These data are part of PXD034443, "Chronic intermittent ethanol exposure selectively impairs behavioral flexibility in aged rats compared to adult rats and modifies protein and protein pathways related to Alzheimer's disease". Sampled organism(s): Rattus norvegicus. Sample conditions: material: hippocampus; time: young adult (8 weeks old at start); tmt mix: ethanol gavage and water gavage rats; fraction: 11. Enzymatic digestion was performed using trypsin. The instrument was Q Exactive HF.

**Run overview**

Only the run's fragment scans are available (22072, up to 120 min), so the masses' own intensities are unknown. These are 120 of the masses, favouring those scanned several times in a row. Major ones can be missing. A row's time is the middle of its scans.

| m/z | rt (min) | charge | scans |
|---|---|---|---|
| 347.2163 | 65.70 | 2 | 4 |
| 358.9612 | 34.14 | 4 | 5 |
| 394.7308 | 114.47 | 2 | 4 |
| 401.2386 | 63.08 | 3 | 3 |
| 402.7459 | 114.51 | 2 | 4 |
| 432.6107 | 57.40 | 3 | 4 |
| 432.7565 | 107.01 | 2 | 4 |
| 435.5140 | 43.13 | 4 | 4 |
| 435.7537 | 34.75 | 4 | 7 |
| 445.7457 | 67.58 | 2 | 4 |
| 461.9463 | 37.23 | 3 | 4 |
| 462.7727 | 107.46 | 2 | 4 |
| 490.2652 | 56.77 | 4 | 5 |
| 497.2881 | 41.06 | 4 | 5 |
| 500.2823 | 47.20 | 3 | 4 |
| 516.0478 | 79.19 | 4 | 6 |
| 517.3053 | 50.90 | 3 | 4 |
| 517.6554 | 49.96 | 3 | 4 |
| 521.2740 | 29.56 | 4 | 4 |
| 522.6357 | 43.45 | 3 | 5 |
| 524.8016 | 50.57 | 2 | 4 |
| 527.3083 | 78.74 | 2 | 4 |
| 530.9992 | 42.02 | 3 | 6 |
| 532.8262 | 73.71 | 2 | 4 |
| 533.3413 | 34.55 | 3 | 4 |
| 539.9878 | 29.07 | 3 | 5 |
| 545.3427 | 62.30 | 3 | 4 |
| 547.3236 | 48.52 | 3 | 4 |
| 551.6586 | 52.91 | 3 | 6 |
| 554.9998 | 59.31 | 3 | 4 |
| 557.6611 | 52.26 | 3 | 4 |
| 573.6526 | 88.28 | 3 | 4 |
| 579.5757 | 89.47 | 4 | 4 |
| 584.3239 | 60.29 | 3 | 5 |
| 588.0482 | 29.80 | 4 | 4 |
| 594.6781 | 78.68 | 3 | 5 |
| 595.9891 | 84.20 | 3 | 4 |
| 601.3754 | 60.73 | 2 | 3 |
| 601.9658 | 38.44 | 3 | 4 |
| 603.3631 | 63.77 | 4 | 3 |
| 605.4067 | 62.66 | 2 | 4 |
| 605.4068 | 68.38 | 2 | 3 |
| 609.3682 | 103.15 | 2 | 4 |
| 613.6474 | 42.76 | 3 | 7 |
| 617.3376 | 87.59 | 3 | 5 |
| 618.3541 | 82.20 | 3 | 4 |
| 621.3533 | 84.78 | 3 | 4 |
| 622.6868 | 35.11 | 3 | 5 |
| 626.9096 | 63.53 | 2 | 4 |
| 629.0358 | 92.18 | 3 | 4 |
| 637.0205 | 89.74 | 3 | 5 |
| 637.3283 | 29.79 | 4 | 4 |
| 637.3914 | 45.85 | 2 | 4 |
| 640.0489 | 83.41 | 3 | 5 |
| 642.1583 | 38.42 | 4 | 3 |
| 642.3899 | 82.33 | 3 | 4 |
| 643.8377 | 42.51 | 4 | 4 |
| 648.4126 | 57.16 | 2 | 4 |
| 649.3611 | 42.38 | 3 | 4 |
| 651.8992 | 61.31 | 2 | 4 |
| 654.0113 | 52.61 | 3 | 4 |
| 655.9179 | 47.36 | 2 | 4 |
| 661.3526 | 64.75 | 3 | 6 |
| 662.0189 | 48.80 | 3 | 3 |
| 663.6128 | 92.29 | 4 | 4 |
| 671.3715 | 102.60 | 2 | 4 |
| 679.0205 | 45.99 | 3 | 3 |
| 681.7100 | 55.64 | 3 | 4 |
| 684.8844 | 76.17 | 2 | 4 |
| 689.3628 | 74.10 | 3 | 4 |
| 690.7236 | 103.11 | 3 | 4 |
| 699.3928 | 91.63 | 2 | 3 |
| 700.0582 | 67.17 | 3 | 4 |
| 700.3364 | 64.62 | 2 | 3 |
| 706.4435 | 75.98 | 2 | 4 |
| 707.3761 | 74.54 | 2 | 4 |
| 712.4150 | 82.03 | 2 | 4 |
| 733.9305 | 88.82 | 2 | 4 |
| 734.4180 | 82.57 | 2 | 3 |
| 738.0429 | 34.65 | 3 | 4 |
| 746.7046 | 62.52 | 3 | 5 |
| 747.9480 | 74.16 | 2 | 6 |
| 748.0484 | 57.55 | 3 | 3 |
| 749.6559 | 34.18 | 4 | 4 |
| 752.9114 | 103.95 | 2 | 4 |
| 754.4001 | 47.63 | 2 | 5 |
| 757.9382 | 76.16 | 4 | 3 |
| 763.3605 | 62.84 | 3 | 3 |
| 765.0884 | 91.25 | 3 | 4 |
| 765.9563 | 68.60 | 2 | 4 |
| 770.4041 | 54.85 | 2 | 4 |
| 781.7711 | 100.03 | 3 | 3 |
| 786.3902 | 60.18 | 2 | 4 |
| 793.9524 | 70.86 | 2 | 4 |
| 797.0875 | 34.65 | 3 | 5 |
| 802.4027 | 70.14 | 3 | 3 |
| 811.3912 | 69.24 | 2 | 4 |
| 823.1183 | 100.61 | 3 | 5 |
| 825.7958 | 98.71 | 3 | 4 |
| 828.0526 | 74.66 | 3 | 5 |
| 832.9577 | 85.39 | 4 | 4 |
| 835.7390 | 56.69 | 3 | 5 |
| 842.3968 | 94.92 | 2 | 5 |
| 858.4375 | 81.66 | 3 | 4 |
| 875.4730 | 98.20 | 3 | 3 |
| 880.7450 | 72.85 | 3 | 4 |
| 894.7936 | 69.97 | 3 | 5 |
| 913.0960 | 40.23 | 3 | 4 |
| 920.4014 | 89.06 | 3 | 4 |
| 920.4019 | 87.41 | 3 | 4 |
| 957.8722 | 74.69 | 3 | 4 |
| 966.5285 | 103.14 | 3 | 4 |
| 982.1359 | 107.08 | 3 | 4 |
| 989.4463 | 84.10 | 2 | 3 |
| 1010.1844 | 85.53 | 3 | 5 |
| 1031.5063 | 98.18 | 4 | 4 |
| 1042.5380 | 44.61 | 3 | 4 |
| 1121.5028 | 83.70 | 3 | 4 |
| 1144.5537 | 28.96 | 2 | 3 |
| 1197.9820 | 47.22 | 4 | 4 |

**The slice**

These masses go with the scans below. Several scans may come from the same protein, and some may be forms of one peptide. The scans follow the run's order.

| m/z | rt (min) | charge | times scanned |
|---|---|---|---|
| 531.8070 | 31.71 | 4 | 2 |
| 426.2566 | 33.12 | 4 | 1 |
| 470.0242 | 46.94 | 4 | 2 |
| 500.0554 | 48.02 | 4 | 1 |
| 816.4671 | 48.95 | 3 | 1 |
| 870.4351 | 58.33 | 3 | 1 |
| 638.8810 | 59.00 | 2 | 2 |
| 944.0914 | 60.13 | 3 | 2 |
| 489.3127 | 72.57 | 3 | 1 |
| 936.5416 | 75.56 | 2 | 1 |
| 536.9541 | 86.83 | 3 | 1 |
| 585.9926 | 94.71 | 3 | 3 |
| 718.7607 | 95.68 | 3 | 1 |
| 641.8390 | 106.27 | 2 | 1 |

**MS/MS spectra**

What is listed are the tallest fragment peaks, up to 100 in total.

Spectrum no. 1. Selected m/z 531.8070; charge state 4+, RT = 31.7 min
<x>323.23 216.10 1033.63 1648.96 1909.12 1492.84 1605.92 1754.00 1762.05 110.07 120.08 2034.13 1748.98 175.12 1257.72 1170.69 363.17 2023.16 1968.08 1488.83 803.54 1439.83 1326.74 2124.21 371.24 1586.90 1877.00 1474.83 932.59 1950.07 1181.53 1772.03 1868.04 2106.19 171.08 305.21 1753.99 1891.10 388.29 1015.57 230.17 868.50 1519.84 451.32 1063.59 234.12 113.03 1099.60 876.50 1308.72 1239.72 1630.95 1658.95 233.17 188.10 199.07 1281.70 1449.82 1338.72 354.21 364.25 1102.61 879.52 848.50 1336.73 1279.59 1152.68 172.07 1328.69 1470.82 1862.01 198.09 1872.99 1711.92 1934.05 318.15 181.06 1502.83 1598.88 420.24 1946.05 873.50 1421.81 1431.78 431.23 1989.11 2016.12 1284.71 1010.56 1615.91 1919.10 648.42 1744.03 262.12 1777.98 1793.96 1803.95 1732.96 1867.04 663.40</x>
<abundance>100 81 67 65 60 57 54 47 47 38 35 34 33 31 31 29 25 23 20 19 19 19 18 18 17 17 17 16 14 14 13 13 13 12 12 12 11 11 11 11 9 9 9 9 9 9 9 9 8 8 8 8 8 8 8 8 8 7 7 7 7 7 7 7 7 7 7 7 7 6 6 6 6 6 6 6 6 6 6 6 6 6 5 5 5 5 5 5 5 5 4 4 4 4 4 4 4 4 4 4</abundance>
Assigned peaks:
110.07 immonium H
120.08 immonium F
175.12 y1
305.21 whole tag
354.21 y3-NH3
371.24 y3
663.40 internal-TEK[TMTpro]
803.54 y4
932.59 y5
1033.63 y6
1152.68 y7-H2O
1170.69 y7
1239.72 y8-H2O
1257.72 y8
1326.74 y9-H2O
1439.83 y10-H2O
1586.90 y11-H2O
1753.99 b10
2124.21 prec
First choice: [TMTpro]-TNFISSHTEK[TMTpro]PVR
Confidence: 99%
Other candidates: none close
Protein: Activating signal cointegrator 1 complex subunit 3 (Ascc3, F1LPQ2)

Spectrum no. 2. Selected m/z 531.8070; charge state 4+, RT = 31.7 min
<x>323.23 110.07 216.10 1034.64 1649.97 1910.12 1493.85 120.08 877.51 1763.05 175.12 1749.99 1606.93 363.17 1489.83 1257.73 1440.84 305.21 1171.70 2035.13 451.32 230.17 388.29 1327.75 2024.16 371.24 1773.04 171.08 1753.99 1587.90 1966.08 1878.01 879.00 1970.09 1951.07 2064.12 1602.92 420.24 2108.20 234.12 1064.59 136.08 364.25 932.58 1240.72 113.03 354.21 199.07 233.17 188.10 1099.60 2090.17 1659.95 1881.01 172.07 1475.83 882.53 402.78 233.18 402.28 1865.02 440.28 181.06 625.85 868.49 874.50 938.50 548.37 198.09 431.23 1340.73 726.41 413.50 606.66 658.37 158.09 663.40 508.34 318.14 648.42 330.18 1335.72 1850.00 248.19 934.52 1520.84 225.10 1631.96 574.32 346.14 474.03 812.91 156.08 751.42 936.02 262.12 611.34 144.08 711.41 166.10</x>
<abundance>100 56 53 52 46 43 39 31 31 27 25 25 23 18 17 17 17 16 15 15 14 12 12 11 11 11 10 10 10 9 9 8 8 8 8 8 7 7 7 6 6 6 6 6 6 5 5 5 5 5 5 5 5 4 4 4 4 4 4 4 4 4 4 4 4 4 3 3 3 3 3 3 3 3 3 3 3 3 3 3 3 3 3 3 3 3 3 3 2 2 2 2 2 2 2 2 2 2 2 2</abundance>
The same precursor as scan 1 and at about the same time. The peaks in common include scan 1's b10, y1, y3, y5 and y8.
Assigned peaks:
110.07 immonium H
120.08 immonium F
158.09 y1-NH3
175.12 y1
305.21 whole tag
354.21 y3-NH3
371.24 y3
402.28 y4++
663.40 internal-TEK[TMTpro]
868.49 b10-H2O++
932.58 y5
1257.73 y8
1753.99 b10
First choice: [TMTpro]-TNFISSHTEK[TMTpro]PVR
Confidence: 90%
Other candidates: none close
Protein: Activating signal cointegrator 1 complex subunit 3 (Ascc3, F1LPQ2)

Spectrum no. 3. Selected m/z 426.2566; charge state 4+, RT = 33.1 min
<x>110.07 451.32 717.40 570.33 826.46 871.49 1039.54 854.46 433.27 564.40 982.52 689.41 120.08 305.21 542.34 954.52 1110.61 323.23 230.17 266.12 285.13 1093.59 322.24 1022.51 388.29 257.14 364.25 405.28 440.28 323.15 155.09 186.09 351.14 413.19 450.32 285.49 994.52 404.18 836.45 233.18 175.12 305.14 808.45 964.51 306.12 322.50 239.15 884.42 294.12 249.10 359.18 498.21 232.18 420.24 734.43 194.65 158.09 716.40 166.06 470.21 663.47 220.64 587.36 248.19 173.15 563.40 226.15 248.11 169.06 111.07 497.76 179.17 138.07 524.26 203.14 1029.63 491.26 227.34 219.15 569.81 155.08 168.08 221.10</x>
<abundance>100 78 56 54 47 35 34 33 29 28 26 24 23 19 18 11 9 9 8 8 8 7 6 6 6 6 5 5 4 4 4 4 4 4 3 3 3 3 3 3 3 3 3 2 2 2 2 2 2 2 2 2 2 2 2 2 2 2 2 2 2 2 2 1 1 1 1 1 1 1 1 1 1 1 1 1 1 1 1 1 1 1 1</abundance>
Assigned peaks:
110.07 immonium H
120.08 immonium F
158.09 internal-QG-CO
186.09 internal-QG
257.14 internal-HF-CO
266.12 internal-HQ
285.13 internal-HF
285.49 b4+++
305.21 whole tag
323.15 internal-HQG
405.28 a1
413.19 internal-FHQ
433.27 b1
451.32 y1
470.21 internal-FHQG
542.34 a2
564.40 y2
569.81 b7++
570.33 b2
663.47 y3
689.41 a3
717.40 b3
826.46 a4
836.45 b4-H2O
854.46 b4
954.52 a5
964.51 b5-H2O
982.52 b5
1022.51 b6-NH3
1039.54 b6
First choice: [TMTpro]-QHFHQGVLK[TMTpro]
Confidence: 99%
Other candidates: none close
Protein: Activating signal cointegrator 1 complex subunit 3 (Ascc3, F1LPQ2)

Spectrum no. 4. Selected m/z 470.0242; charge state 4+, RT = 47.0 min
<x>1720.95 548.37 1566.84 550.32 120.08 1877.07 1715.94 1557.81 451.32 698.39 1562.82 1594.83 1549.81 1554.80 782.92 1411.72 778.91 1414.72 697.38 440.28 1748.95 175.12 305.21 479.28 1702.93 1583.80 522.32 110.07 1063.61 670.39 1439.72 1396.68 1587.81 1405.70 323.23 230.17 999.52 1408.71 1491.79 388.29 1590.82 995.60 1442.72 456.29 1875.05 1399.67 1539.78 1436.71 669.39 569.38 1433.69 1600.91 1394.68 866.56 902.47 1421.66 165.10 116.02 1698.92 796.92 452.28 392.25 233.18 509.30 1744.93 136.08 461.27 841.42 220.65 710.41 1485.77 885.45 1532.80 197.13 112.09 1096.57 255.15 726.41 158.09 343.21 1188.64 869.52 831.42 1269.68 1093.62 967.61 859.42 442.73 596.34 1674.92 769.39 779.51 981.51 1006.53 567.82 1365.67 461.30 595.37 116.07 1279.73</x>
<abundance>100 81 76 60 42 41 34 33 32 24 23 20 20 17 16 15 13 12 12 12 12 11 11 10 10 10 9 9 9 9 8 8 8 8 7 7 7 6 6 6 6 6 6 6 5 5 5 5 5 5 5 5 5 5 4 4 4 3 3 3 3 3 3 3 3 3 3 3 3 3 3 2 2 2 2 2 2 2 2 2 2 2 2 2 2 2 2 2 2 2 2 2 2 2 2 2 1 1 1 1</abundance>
Assigned peaks:
110.07 immonium H
112.09 immonium R-NH3
158.09 y1-NH3
175.12 y1
255.15 y2-NH3
305.21 whole tag
343.21 y3
442.73 b6-H2O++
456.29 y4
569.38 y5
710.41 b11++
779.51 y7
885.45 b6-NH3
902.47 b6
981.51 b7-H2O
999.52 b7
1096.57 b8
First choice: [TMTpro]-QHSSTGPPPLLLAPR isolated at M+2
Confidence: 60%
Other candidates: another sequence or form (confidence 40%)
Protein: GATA zinc finger domain containing 2A (Gatad2a, A0ABK0LDI1), if the peptide is right

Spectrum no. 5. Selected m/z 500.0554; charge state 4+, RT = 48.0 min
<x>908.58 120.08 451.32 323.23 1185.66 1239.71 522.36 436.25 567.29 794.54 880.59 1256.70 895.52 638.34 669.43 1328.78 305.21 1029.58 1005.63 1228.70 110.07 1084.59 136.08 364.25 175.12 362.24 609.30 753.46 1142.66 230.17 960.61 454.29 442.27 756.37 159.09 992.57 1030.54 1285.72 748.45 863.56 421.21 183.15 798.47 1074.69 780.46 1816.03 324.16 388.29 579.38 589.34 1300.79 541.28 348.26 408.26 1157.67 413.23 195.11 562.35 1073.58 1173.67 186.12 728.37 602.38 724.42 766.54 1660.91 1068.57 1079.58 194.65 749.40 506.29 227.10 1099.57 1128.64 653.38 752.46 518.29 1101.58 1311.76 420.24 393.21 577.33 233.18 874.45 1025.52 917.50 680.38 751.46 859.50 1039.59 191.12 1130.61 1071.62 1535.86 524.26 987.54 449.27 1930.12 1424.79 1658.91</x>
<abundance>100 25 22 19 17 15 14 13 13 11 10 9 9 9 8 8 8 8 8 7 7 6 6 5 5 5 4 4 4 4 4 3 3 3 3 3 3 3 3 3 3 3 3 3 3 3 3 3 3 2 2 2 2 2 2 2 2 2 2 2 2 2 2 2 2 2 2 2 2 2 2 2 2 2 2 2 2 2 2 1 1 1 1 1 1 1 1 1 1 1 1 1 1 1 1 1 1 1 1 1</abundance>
Assigned peaks:
120.08 immonium F
195.11 internal-PP
227.10 internal-PE
305.21 whole tag
324.16 internal-PPE
362.24 b1
421.21 internal-PPPE
451.32 y1
522.36 y2
669.43 y3
766.54 a2
780.46 y4-H2O
794.54 b2
798.47 y4
880.59 a3
895.52 y5
908.58 b3
992.57 y6
1005.63 b4
1071.62 y7-H2O
1185.66 y8-H2O
1300.79 a7
1311.76 b7-NH3
1328.78 b7
First choice: [TMTpro]-GK[TMTpro]NPPPEFAK[TMTpro]
Confidence: 99%
Other candidates: none close
Protein: Importin subunit alpha (Kpna6, Q3KR98)

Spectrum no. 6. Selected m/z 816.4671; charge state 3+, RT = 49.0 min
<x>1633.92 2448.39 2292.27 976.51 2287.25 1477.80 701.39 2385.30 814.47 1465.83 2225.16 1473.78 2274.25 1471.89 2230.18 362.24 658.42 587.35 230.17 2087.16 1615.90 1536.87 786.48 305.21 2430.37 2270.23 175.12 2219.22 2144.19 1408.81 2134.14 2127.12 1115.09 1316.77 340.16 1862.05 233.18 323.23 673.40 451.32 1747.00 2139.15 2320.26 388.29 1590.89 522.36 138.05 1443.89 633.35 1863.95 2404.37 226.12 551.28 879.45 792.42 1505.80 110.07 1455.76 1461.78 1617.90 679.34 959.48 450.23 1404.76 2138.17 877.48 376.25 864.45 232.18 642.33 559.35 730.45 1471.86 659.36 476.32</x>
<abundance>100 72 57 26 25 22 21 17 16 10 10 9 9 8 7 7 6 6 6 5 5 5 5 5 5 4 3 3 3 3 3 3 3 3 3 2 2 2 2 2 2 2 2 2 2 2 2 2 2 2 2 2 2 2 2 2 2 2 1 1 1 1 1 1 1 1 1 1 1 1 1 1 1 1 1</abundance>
Assigned peaks:
175.12 y1
226.12 internal-PAG
305.21 whole tag
340.16 internal-PQN
362.24 b1
450.23 y4
551.28 y5
559.35 a3
587.35 b3
658.42 internal-PAGK[TMTpro]
673.40 a4
679.34 y6
701.39 b4
786.48 a5
792.42 y7
814.47 b5
879.45 y8
959.48 y9-NH3
976.51 y9
1408.81 y10
1443.89 a9
1465.83 y11
1471.89 b9
1536.87 y12
1615.90 y13-H2O
1633.92 y13
1747.00 y14
First choice: [TMTpro]-GPQNIPAGK[TMTpro]PSLQTSSTR
Confidence: 99%
Other candidates: none close
Protein: GATA zinc finger domain containing 2A (Gatad2a, A0ABK0LDI1)

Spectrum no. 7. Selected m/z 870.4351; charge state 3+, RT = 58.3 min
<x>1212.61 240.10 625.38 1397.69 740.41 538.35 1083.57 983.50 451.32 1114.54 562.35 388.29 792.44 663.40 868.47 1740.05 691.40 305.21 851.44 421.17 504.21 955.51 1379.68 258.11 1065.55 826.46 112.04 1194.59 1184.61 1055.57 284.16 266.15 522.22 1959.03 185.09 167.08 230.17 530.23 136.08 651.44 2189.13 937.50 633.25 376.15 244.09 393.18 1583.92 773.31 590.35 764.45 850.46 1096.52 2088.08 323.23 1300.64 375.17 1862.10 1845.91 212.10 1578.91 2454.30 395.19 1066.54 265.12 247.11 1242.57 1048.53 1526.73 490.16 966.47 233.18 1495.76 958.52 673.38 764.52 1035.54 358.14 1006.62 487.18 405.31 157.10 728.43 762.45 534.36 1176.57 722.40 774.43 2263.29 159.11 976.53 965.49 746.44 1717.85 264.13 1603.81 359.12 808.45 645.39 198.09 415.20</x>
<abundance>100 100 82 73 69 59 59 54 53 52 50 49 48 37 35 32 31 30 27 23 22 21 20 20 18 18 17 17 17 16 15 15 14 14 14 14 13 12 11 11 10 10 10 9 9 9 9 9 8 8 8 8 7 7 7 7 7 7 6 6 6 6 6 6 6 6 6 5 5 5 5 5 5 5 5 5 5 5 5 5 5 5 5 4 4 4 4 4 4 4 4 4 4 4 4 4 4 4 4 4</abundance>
Assigned peaks:
136.08 immonium Y
157.10 internal-PS-CO
167.08 internal-PS-H2O
185.09 internal-PS
240.10 b2-H2O
244.09 internal-DQ
247.11 internal-YT-H2O
258.11 b2
265.12 internal-YT
266.15 internal-PSV-H2O
284.16 internal-PSV
305.21 whole tag
359.12 internal-DQD
393.18 a3
415.20 internal-PSVM
421.17 b3
451.32 y1
490.16 internal-MDQD
504.21 b4-H2O
522.22 b4
530.23 internal-PSVMD
534.36 internal-EK[TMTpro]-CO
538.35 y2
562.35 internal-EK[TMTpro]
625.38 y3
633.25 b5-H2O
645.39 internal-TEK[TMTpro]-H2O
663.40 internal-TEK[TMTpro]
673.38 internal-EK[TMTpro]E-H2O
691.40 internal-EK[TMTpro]E
722.40 y4-H2O
740.41 y4
746.44 internal-K[TMTpro]EPS
792.44 internal-TEK[TMTpro]E
826.46 internal-YTEK[TMTpro]
850.46 y5-H2O
851.44 y5-NH3
868.47 y5
965.49 y6-H2O
966.47 y6-NH3
983.50 y6
1035.54 y13-H2O++
1055.57 a6
1065.55 b6-H2O
1066.54 b6-NH3
1083.57 b6
1096.52 y7-H2O
1114.54 y7
1184.61 a7
1194.59 b7-H2O
1212.61 b7
1300.64 y9
1379.68 b9-NH3
1397.69 y10
1495.76 b10
1526.73 y11
1959.03 y12
2088.08 y13
2189.13 y14
First choice: [Acetyl]-SQYTEK[TMTpro]EPSVMDQDSSK[TMTpro]
Confidence: 99%
Other candidates: none close
Protein: E3 ubiquitin-protein ligase Praja-2 (Pja2, Q63364)

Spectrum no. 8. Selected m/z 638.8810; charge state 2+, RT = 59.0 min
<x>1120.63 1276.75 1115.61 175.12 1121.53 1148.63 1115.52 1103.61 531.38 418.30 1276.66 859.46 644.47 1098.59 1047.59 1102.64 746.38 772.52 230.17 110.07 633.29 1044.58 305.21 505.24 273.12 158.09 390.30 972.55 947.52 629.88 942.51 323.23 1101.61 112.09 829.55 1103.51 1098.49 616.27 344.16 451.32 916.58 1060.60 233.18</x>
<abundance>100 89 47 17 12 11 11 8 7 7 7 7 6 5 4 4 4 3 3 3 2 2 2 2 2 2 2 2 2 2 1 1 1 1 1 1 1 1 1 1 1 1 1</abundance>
Assigned peaks:
112.09 immonium R-NH3
158.09 y1-NH3
175.12 y1
273.12 y2-NH3
305.21 whole tag
390.30 a1
418.30 b1
505.24 y4
531.38 b2
616.27 y5-NH3
629.88 prec-H2O++
633.29 y5
644.47 b3
746.38 y6
772.52 b4
859.46 y7
1102.64 b7
1276.75 prec
First choice: [TMTpro]-LLLQNTDR
Confidence: 99%
Other candidates: none close
Protein: Inter-alpha-trypsin inhibitor heavy chain H4 (ITIH4, Q3T052, Bos taurus), a common contaminant

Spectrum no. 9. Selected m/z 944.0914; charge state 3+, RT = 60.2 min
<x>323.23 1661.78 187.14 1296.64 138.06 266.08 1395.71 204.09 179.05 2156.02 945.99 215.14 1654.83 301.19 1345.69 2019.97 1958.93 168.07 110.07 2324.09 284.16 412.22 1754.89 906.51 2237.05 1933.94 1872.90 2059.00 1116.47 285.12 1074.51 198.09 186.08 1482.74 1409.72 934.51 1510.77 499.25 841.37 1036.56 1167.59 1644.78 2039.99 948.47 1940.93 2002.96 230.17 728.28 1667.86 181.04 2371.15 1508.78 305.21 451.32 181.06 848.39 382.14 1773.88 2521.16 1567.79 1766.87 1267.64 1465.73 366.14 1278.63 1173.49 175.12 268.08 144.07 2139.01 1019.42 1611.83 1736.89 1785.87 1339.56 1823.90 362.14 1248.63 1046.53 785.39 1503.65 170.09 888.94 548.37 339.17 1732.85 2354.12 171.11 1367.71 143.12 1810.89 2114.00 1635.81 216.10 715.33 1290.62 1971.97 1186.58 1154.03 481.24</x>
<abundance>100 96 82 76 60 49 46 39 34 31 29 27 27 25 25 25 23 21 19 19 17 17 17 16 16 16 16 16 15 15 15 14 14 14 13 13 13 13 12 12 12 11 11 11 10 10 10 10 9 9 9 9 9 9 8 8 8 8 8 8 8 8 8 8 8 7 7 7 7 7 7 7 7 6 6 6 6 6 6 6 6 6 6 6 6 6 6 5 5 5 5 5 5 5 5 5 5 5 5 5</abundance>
Assigned peaks: nothing assigned
First choice: no confident match

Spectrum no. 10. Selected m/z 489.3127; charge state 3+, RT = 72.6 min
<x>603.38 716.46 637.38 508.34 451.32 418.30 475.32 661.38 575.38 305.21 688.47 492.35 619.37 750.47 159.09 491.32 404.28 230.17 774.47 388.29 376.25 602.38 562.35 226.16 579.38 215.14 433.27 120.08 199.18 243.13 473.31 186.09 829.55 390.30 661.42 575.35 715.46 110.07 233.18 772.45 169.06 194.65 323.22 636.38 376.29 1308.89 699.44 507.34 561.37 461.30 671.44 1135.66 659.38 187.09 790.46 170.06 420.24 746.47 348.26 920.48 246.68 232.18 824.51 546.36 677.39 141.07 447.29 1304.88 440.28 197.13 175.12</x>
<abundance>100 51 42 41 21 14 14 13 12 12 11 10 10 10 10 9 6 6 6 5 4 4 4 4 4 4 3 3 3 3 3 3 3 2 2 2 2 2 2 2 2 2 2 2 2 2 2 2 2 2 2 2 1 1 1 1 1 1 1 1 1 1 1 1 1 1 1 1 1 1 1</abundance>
Assigned peaks:
186.09 internal-GQ
215.14 internal-IE-CO
226.16 y1++
243.13 internal-IE
305.21 whole tag
390.30 a1
418.30 b1
451.32 y1
475.32 b2
491.32 y2-NH3
508.34 y2
575.38 a3
603.38 b3
619.37 y3-H2O
637.38 y3
688.47 a4
699.44 b4-NH3
716.46 b4
750.47 y4
829.55 b5
First choice: [TMTpro]-LGQIIEGK[TMTpro]
Confidence: 99%
Other candidates: none close
Protein: Zinc finger protein ZPR1 (Zpr1, A6J476)

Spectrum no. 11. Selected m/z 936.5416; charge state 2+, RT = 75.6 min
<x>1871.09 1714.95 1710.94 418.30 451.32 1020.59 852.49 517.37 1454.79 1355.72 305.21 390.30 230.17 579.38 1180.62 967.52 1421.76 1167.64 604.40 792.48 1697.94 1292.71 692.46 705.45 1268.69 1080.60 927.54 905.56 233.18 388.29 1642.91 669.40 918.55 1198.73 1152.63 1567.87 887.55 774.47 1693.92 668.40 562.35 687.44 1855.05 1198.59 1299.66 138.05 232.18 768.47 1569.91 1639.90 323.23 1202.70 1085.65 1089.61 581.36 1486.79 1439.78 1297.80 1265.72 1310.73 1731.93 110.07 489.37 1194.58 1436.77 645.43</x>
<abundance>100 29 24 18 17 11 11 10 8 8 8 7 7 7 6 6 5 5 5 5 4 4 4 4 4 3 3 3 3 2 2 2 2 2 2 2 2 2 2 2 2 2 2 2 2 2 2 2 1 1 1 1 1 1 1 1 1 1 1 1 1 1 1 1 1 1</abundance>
Assigned peaks:
305.21 whole tag
390.30 a1
418.30 b1
451.32 y1
489.37 a2
517.37 b2
562.35 y2-NH3
579.38 y2
604.40 b3
687.44 b4-H2O
692.46 y3
705.45 b4
774.47 b5-H2O
792.48 b5
852.49 y4
887.55 b6-H2O
905.56 b6
927.54 prec-H2O++
967.52 y5
1020.59 b7
1080.60 y6
1152.63 a8
1167.64 y7
1180.62 b8
1268.69 y8
1355.72 y9
1421.76 b10
1436.77 y10-H2O
1454.79 y10
First choice: [TMTpro]-IVSTSLDC[Carbamidomethyl]LQK[TMTpro]
Confidence: 99%
Other candidates: none close
Protein: Brefeldin A-inhibited guanine nucleotide-exchange protein 1 (Arfgef1, D4A631)

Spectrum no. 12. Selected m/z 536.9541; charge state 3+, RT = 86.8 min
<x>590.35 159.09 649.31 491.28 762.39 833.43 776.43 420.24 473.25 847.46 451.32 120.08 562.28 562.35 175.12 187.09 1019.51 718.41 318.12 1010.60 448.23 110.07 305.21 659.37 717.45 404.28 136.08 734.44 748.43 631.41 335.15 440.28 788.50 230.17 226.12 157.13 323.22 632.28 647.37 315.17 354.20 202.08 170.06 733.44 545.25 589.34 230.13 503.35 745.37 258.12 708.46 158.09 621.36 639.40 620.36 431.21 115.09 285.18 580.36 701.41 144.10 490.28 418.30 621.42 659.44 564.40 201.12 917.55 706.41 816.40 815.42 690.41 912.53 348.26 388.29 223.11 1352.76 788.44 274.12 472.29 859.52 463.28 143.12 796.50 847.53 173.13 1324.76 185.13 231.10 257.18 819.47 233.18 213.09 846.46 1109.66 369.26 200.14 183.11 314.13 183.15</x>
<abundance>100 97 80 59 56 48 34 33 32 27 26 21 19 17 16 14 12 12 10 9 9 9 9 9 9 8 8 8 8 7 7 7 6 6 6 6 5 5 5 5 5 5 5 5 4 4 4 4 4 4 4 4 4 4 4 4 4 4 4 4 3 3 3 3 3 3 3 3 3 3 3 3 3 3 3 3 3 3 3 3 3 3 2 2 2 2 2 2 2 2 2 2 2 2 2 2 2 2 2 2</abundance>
Assigned peaks:
157.13 internal-AL-CO
158.09 y1-NH3
159.09 immonium W
173.13 internal-LS-CO
175.12 y1
183.11 internal-LS-H2O
185.13 internal-AL
201.12 internal-LS
202.08 internal-SN
230.13 internal-WA-CO
258.12 internal-WA
305.21 whole tag
315.17 internal-LSN
318.12 y2-NH3
335.15 y2
420.24 b1
431.21 y3-NH3
448.23 y3
463.28 a2
491.28 b2
545.25 y4-NH3
562.28 y4
562.35 a3
590.35 b3
632.28 y5-NH3
649.31 y5
745.37 y6-NH3
748.43 a4
762.39 y6
776.43 b4
815.42 y7-H2O
816.40 y7-NH3
819.47 a5
833.43 y7
847.46 b5
1019.51 y8
First choice: [TMTpro]-N[Deamidated]AVWALSNLC[Carbamidomethyl]R
Confidence: 99%
Other candidates: none close
Protein: Importin subunit alpha (Kpna6, Q3KR98) (or a close relative)

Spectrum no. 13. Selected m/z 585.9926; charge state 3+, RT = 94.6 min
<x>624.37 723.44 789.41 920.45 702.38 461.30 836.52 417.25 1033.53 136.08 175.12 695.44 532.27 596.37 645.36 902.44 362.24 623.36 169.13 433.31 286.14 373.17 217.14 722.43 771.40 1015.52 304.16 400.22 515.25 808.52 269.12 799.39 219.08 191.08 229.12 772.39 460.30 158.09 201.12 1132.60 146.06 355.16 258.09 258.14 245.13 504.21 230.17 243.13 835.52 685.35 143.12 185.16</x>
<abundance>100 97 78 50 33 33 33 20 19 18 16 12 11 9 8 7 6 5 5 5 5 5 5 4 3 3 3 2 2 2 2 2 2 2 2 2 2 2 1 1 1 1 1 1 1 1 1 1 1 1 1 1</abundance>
Assigned peaks:
136.08 immonium Y
158.09 y1-NH3
175.12 y1
191.08 internal-MS-CO
201.12 internal-LD-CO
217.14 internal-LM-CO
219.08 internal-MS
229.12 internal-LD
243.13 internal-LE
245.13 internal-LM
258.14 internal-SGL
304.16 y2
362.24 b1
373.17 internal-SGLD
400.22 y3-NH3
417.25 y3
433.31 a2
461.30 b2
515.25 y4-NH3
532.27 y4
596.37 a3
624.37 b3
645.36 y5
685.35 y6-NH3
695.44 a4
702.38 y6
723.44 b4
771.40 y7-H2O
772.39 y7-NH3
789.41 y7
808.52 a5
836.52 b5
902.44 y8-H2O
920.45 y8
1015.52 y9-H2O
1033.53 y9
1132.60 y10
First choice: [TMTpro]-GVYVLMSGLDLER
Confidence: 99%
Other candidates: none close
Protein: Isovaleryl-CoA dehydrogenase, mitochondrial (Ivd, P12007)

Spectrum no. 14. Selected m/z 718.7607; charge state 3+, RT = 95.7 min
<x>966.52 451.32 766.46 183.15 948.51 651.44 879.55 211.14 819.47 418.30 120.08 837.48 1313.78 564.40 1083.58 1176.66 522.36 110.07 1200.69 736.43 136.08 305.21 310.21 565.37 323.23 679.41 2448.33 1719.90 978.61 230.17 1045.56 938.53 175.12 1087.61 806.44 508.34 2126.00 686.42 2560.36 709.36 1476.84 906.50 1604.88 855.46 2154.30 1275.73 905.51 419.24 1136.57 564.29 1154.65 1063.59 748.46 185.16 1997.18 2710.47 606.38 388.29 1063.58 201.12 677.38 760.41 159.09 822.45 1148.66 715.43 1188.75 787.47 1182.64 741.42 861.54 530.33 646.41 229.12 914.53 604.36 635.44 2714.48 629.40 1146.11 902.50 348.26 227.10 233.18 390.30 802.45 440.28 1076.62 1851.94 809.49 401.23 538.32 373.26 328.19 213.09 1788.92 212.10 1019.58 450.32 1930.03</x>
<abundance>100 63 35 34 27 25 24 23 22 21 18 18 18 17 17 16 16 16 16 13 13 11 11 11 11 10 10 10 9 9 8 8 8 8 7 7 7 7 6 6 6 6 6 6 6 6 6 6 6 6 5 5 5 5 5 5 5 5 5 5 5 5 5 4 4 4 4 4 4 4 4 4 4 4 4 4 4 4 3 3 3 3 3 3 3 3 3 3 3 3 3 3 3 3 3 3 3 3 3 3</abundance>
Assigned peaks:
120.08 immonium F
183.15 internal-PI-CO
201.12 internal-SL
211.14 internal-PI
227.10 internal-EP
229.12 internal-LD
305.21 whole tag
310.21 internal-PIV
328.19 internal-VLD
390.30 a1
418.30 b1
451.32 y1
538.32 internal-PIVLD
564.40 y2
565.37 b2
651.44 y3
679.41 b3
736.43 b4
748.46 y4-H2O
766.46 y4
809.49 a5
819.47 b5-H2O
837.48 b5
861.54 y5-H2O
879.55 y5
938.53 a6
948.51 b6-H2O
966.52 b6
978.61 y6
1045.56 b7-H2O
1063.58 b7
1148.66 a8
1176.66 b8
1188.75 y8
1275.73 b9
First choice: [TMTpro]-LFNGTEPIVLDSLK[TMTpro]
Confidence: 99%
Other candidates: none close
Protein: Kctd15 protein (Kctd15, B5DF44)

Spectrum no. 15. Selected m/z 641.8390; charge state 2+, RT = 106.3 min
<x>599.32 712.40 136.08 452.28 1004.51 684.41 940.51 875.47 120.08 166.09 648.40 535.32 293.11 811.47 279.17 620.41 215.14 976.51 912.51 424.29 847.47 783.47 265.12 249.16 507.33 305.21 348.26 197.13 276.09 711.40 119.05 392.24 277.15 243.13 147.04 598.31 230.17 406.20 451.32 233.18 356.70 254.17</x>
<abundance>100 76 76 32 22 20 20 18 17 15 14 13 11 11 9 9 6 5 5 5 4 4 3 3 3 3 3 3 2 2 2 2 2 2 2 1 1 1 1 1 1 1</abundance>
Assigned peaks:
120.08 immonium F
136.08 immonium Y
166.09 y1
215.14 internal-EL-CO
243.13 internal-EL
249.16 internal-IY-CO
265.12 internal-YE-CO
277.15 internal-IY
279.17 y2
293.11 internal-YE
305.21 whole tag
406.20 internal-IYE
424.29 a1
452.28 b1
535.32 b2-CH4SO
599.32 b2
648.40 b3-CH4SO
684.41 a3
712.40 b3
811.47 b4-CH4SO
847.47 a4
875.47 b4
940.51 b5-CH4SO
976.51 a5
1004.51 b5
First choice: [TMTpro]-FM[Oxidation]IYELF
Confidence: 99%
Other candidates: none close
Protein: Phosphodiesterase (Pde1a, A0A8I5Y792)

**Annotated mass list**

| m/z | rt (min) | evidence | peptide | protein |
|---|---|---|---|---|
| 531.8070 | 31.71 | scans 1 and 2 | [TMTpro]-TNFISSHTEK[TMTpro]PVR | Ascc3 |
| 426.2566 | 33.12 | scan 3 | [TMTpro]-QHFHQGVLK[TMTpro] | Ascc3 |
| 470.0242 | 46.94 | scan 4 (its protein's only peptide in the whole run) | [TMTpro]-QHSSTGPPPLLLAPR isolated at M+2 (uncertain) | Gatad2a, if the peptide is right (rests on one peptide) |
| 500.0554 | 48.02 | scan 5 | [TMTpro]-GK[TMTpro]NPPPEFAK[TMTpro] | Kpna6 |
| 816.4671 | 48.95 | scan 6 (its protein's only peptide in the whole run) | [TMTpro]-GPQNIPAGK[TMTpro]PSLQTSSTR | Gatad2a (rests on one peptide) |
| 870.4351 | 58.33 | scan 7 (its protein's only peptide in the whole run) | [Acetyl]-SQYTEK[TMTpro]EPSVMDQDSSK[TMTpro] | Pja2 (rests on one peptide) |
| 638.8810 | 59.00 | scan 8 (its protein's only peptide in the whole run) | [TMTpro]-LLLQNTDR | ITIH4 of Bos taurus, a contaminant (rests on one peptide) |
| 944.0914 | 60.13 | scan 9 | unknown | - |
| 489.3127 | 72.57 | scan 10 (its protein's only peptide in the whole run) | [TMTpro]-LGQIIEGK[TMTpro] | Zpr1 (rests on one peptide) |
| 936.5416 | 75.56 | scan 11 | [TMTpro]-IVSTSLDC[Carbamidomethyl]LQK[TMTpro] | Arfgef1 |
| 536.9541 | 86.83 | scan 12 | [TMTpro]-N[Deamidated]AVWALSNLC[Carbamidomethyl]R | Kpna6 (or a close relative) |
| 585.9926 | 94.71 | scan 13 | [TMTpro]-GVYVLMSGLDLER | Ivd |
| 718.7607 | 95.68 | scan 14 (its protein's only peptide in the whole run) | [TMTpro]-LFNGTEPIVLDSLK[TMTpro] | Kctd15 (rests on one peptide) |
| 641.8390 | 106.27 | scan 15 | [TMTpro]-FM[Oxidation]IYELF | Pde1a |

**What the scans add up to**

- Scans 1, 2 and 3: 2 peptides of Activating signal cointegrator 1 complex subunit 3 (Ascc3, F1LPQ2). These scans cover residues 520-528 and 1474-1486 of its 2197 residues.
- Scans 5 and 12: 2 peptides of Importin subunit alpha (Kpna6, Q3KR98). These scans cover residues 234-254 of its 541 residues. 1 of the peptides could also come from a close relative.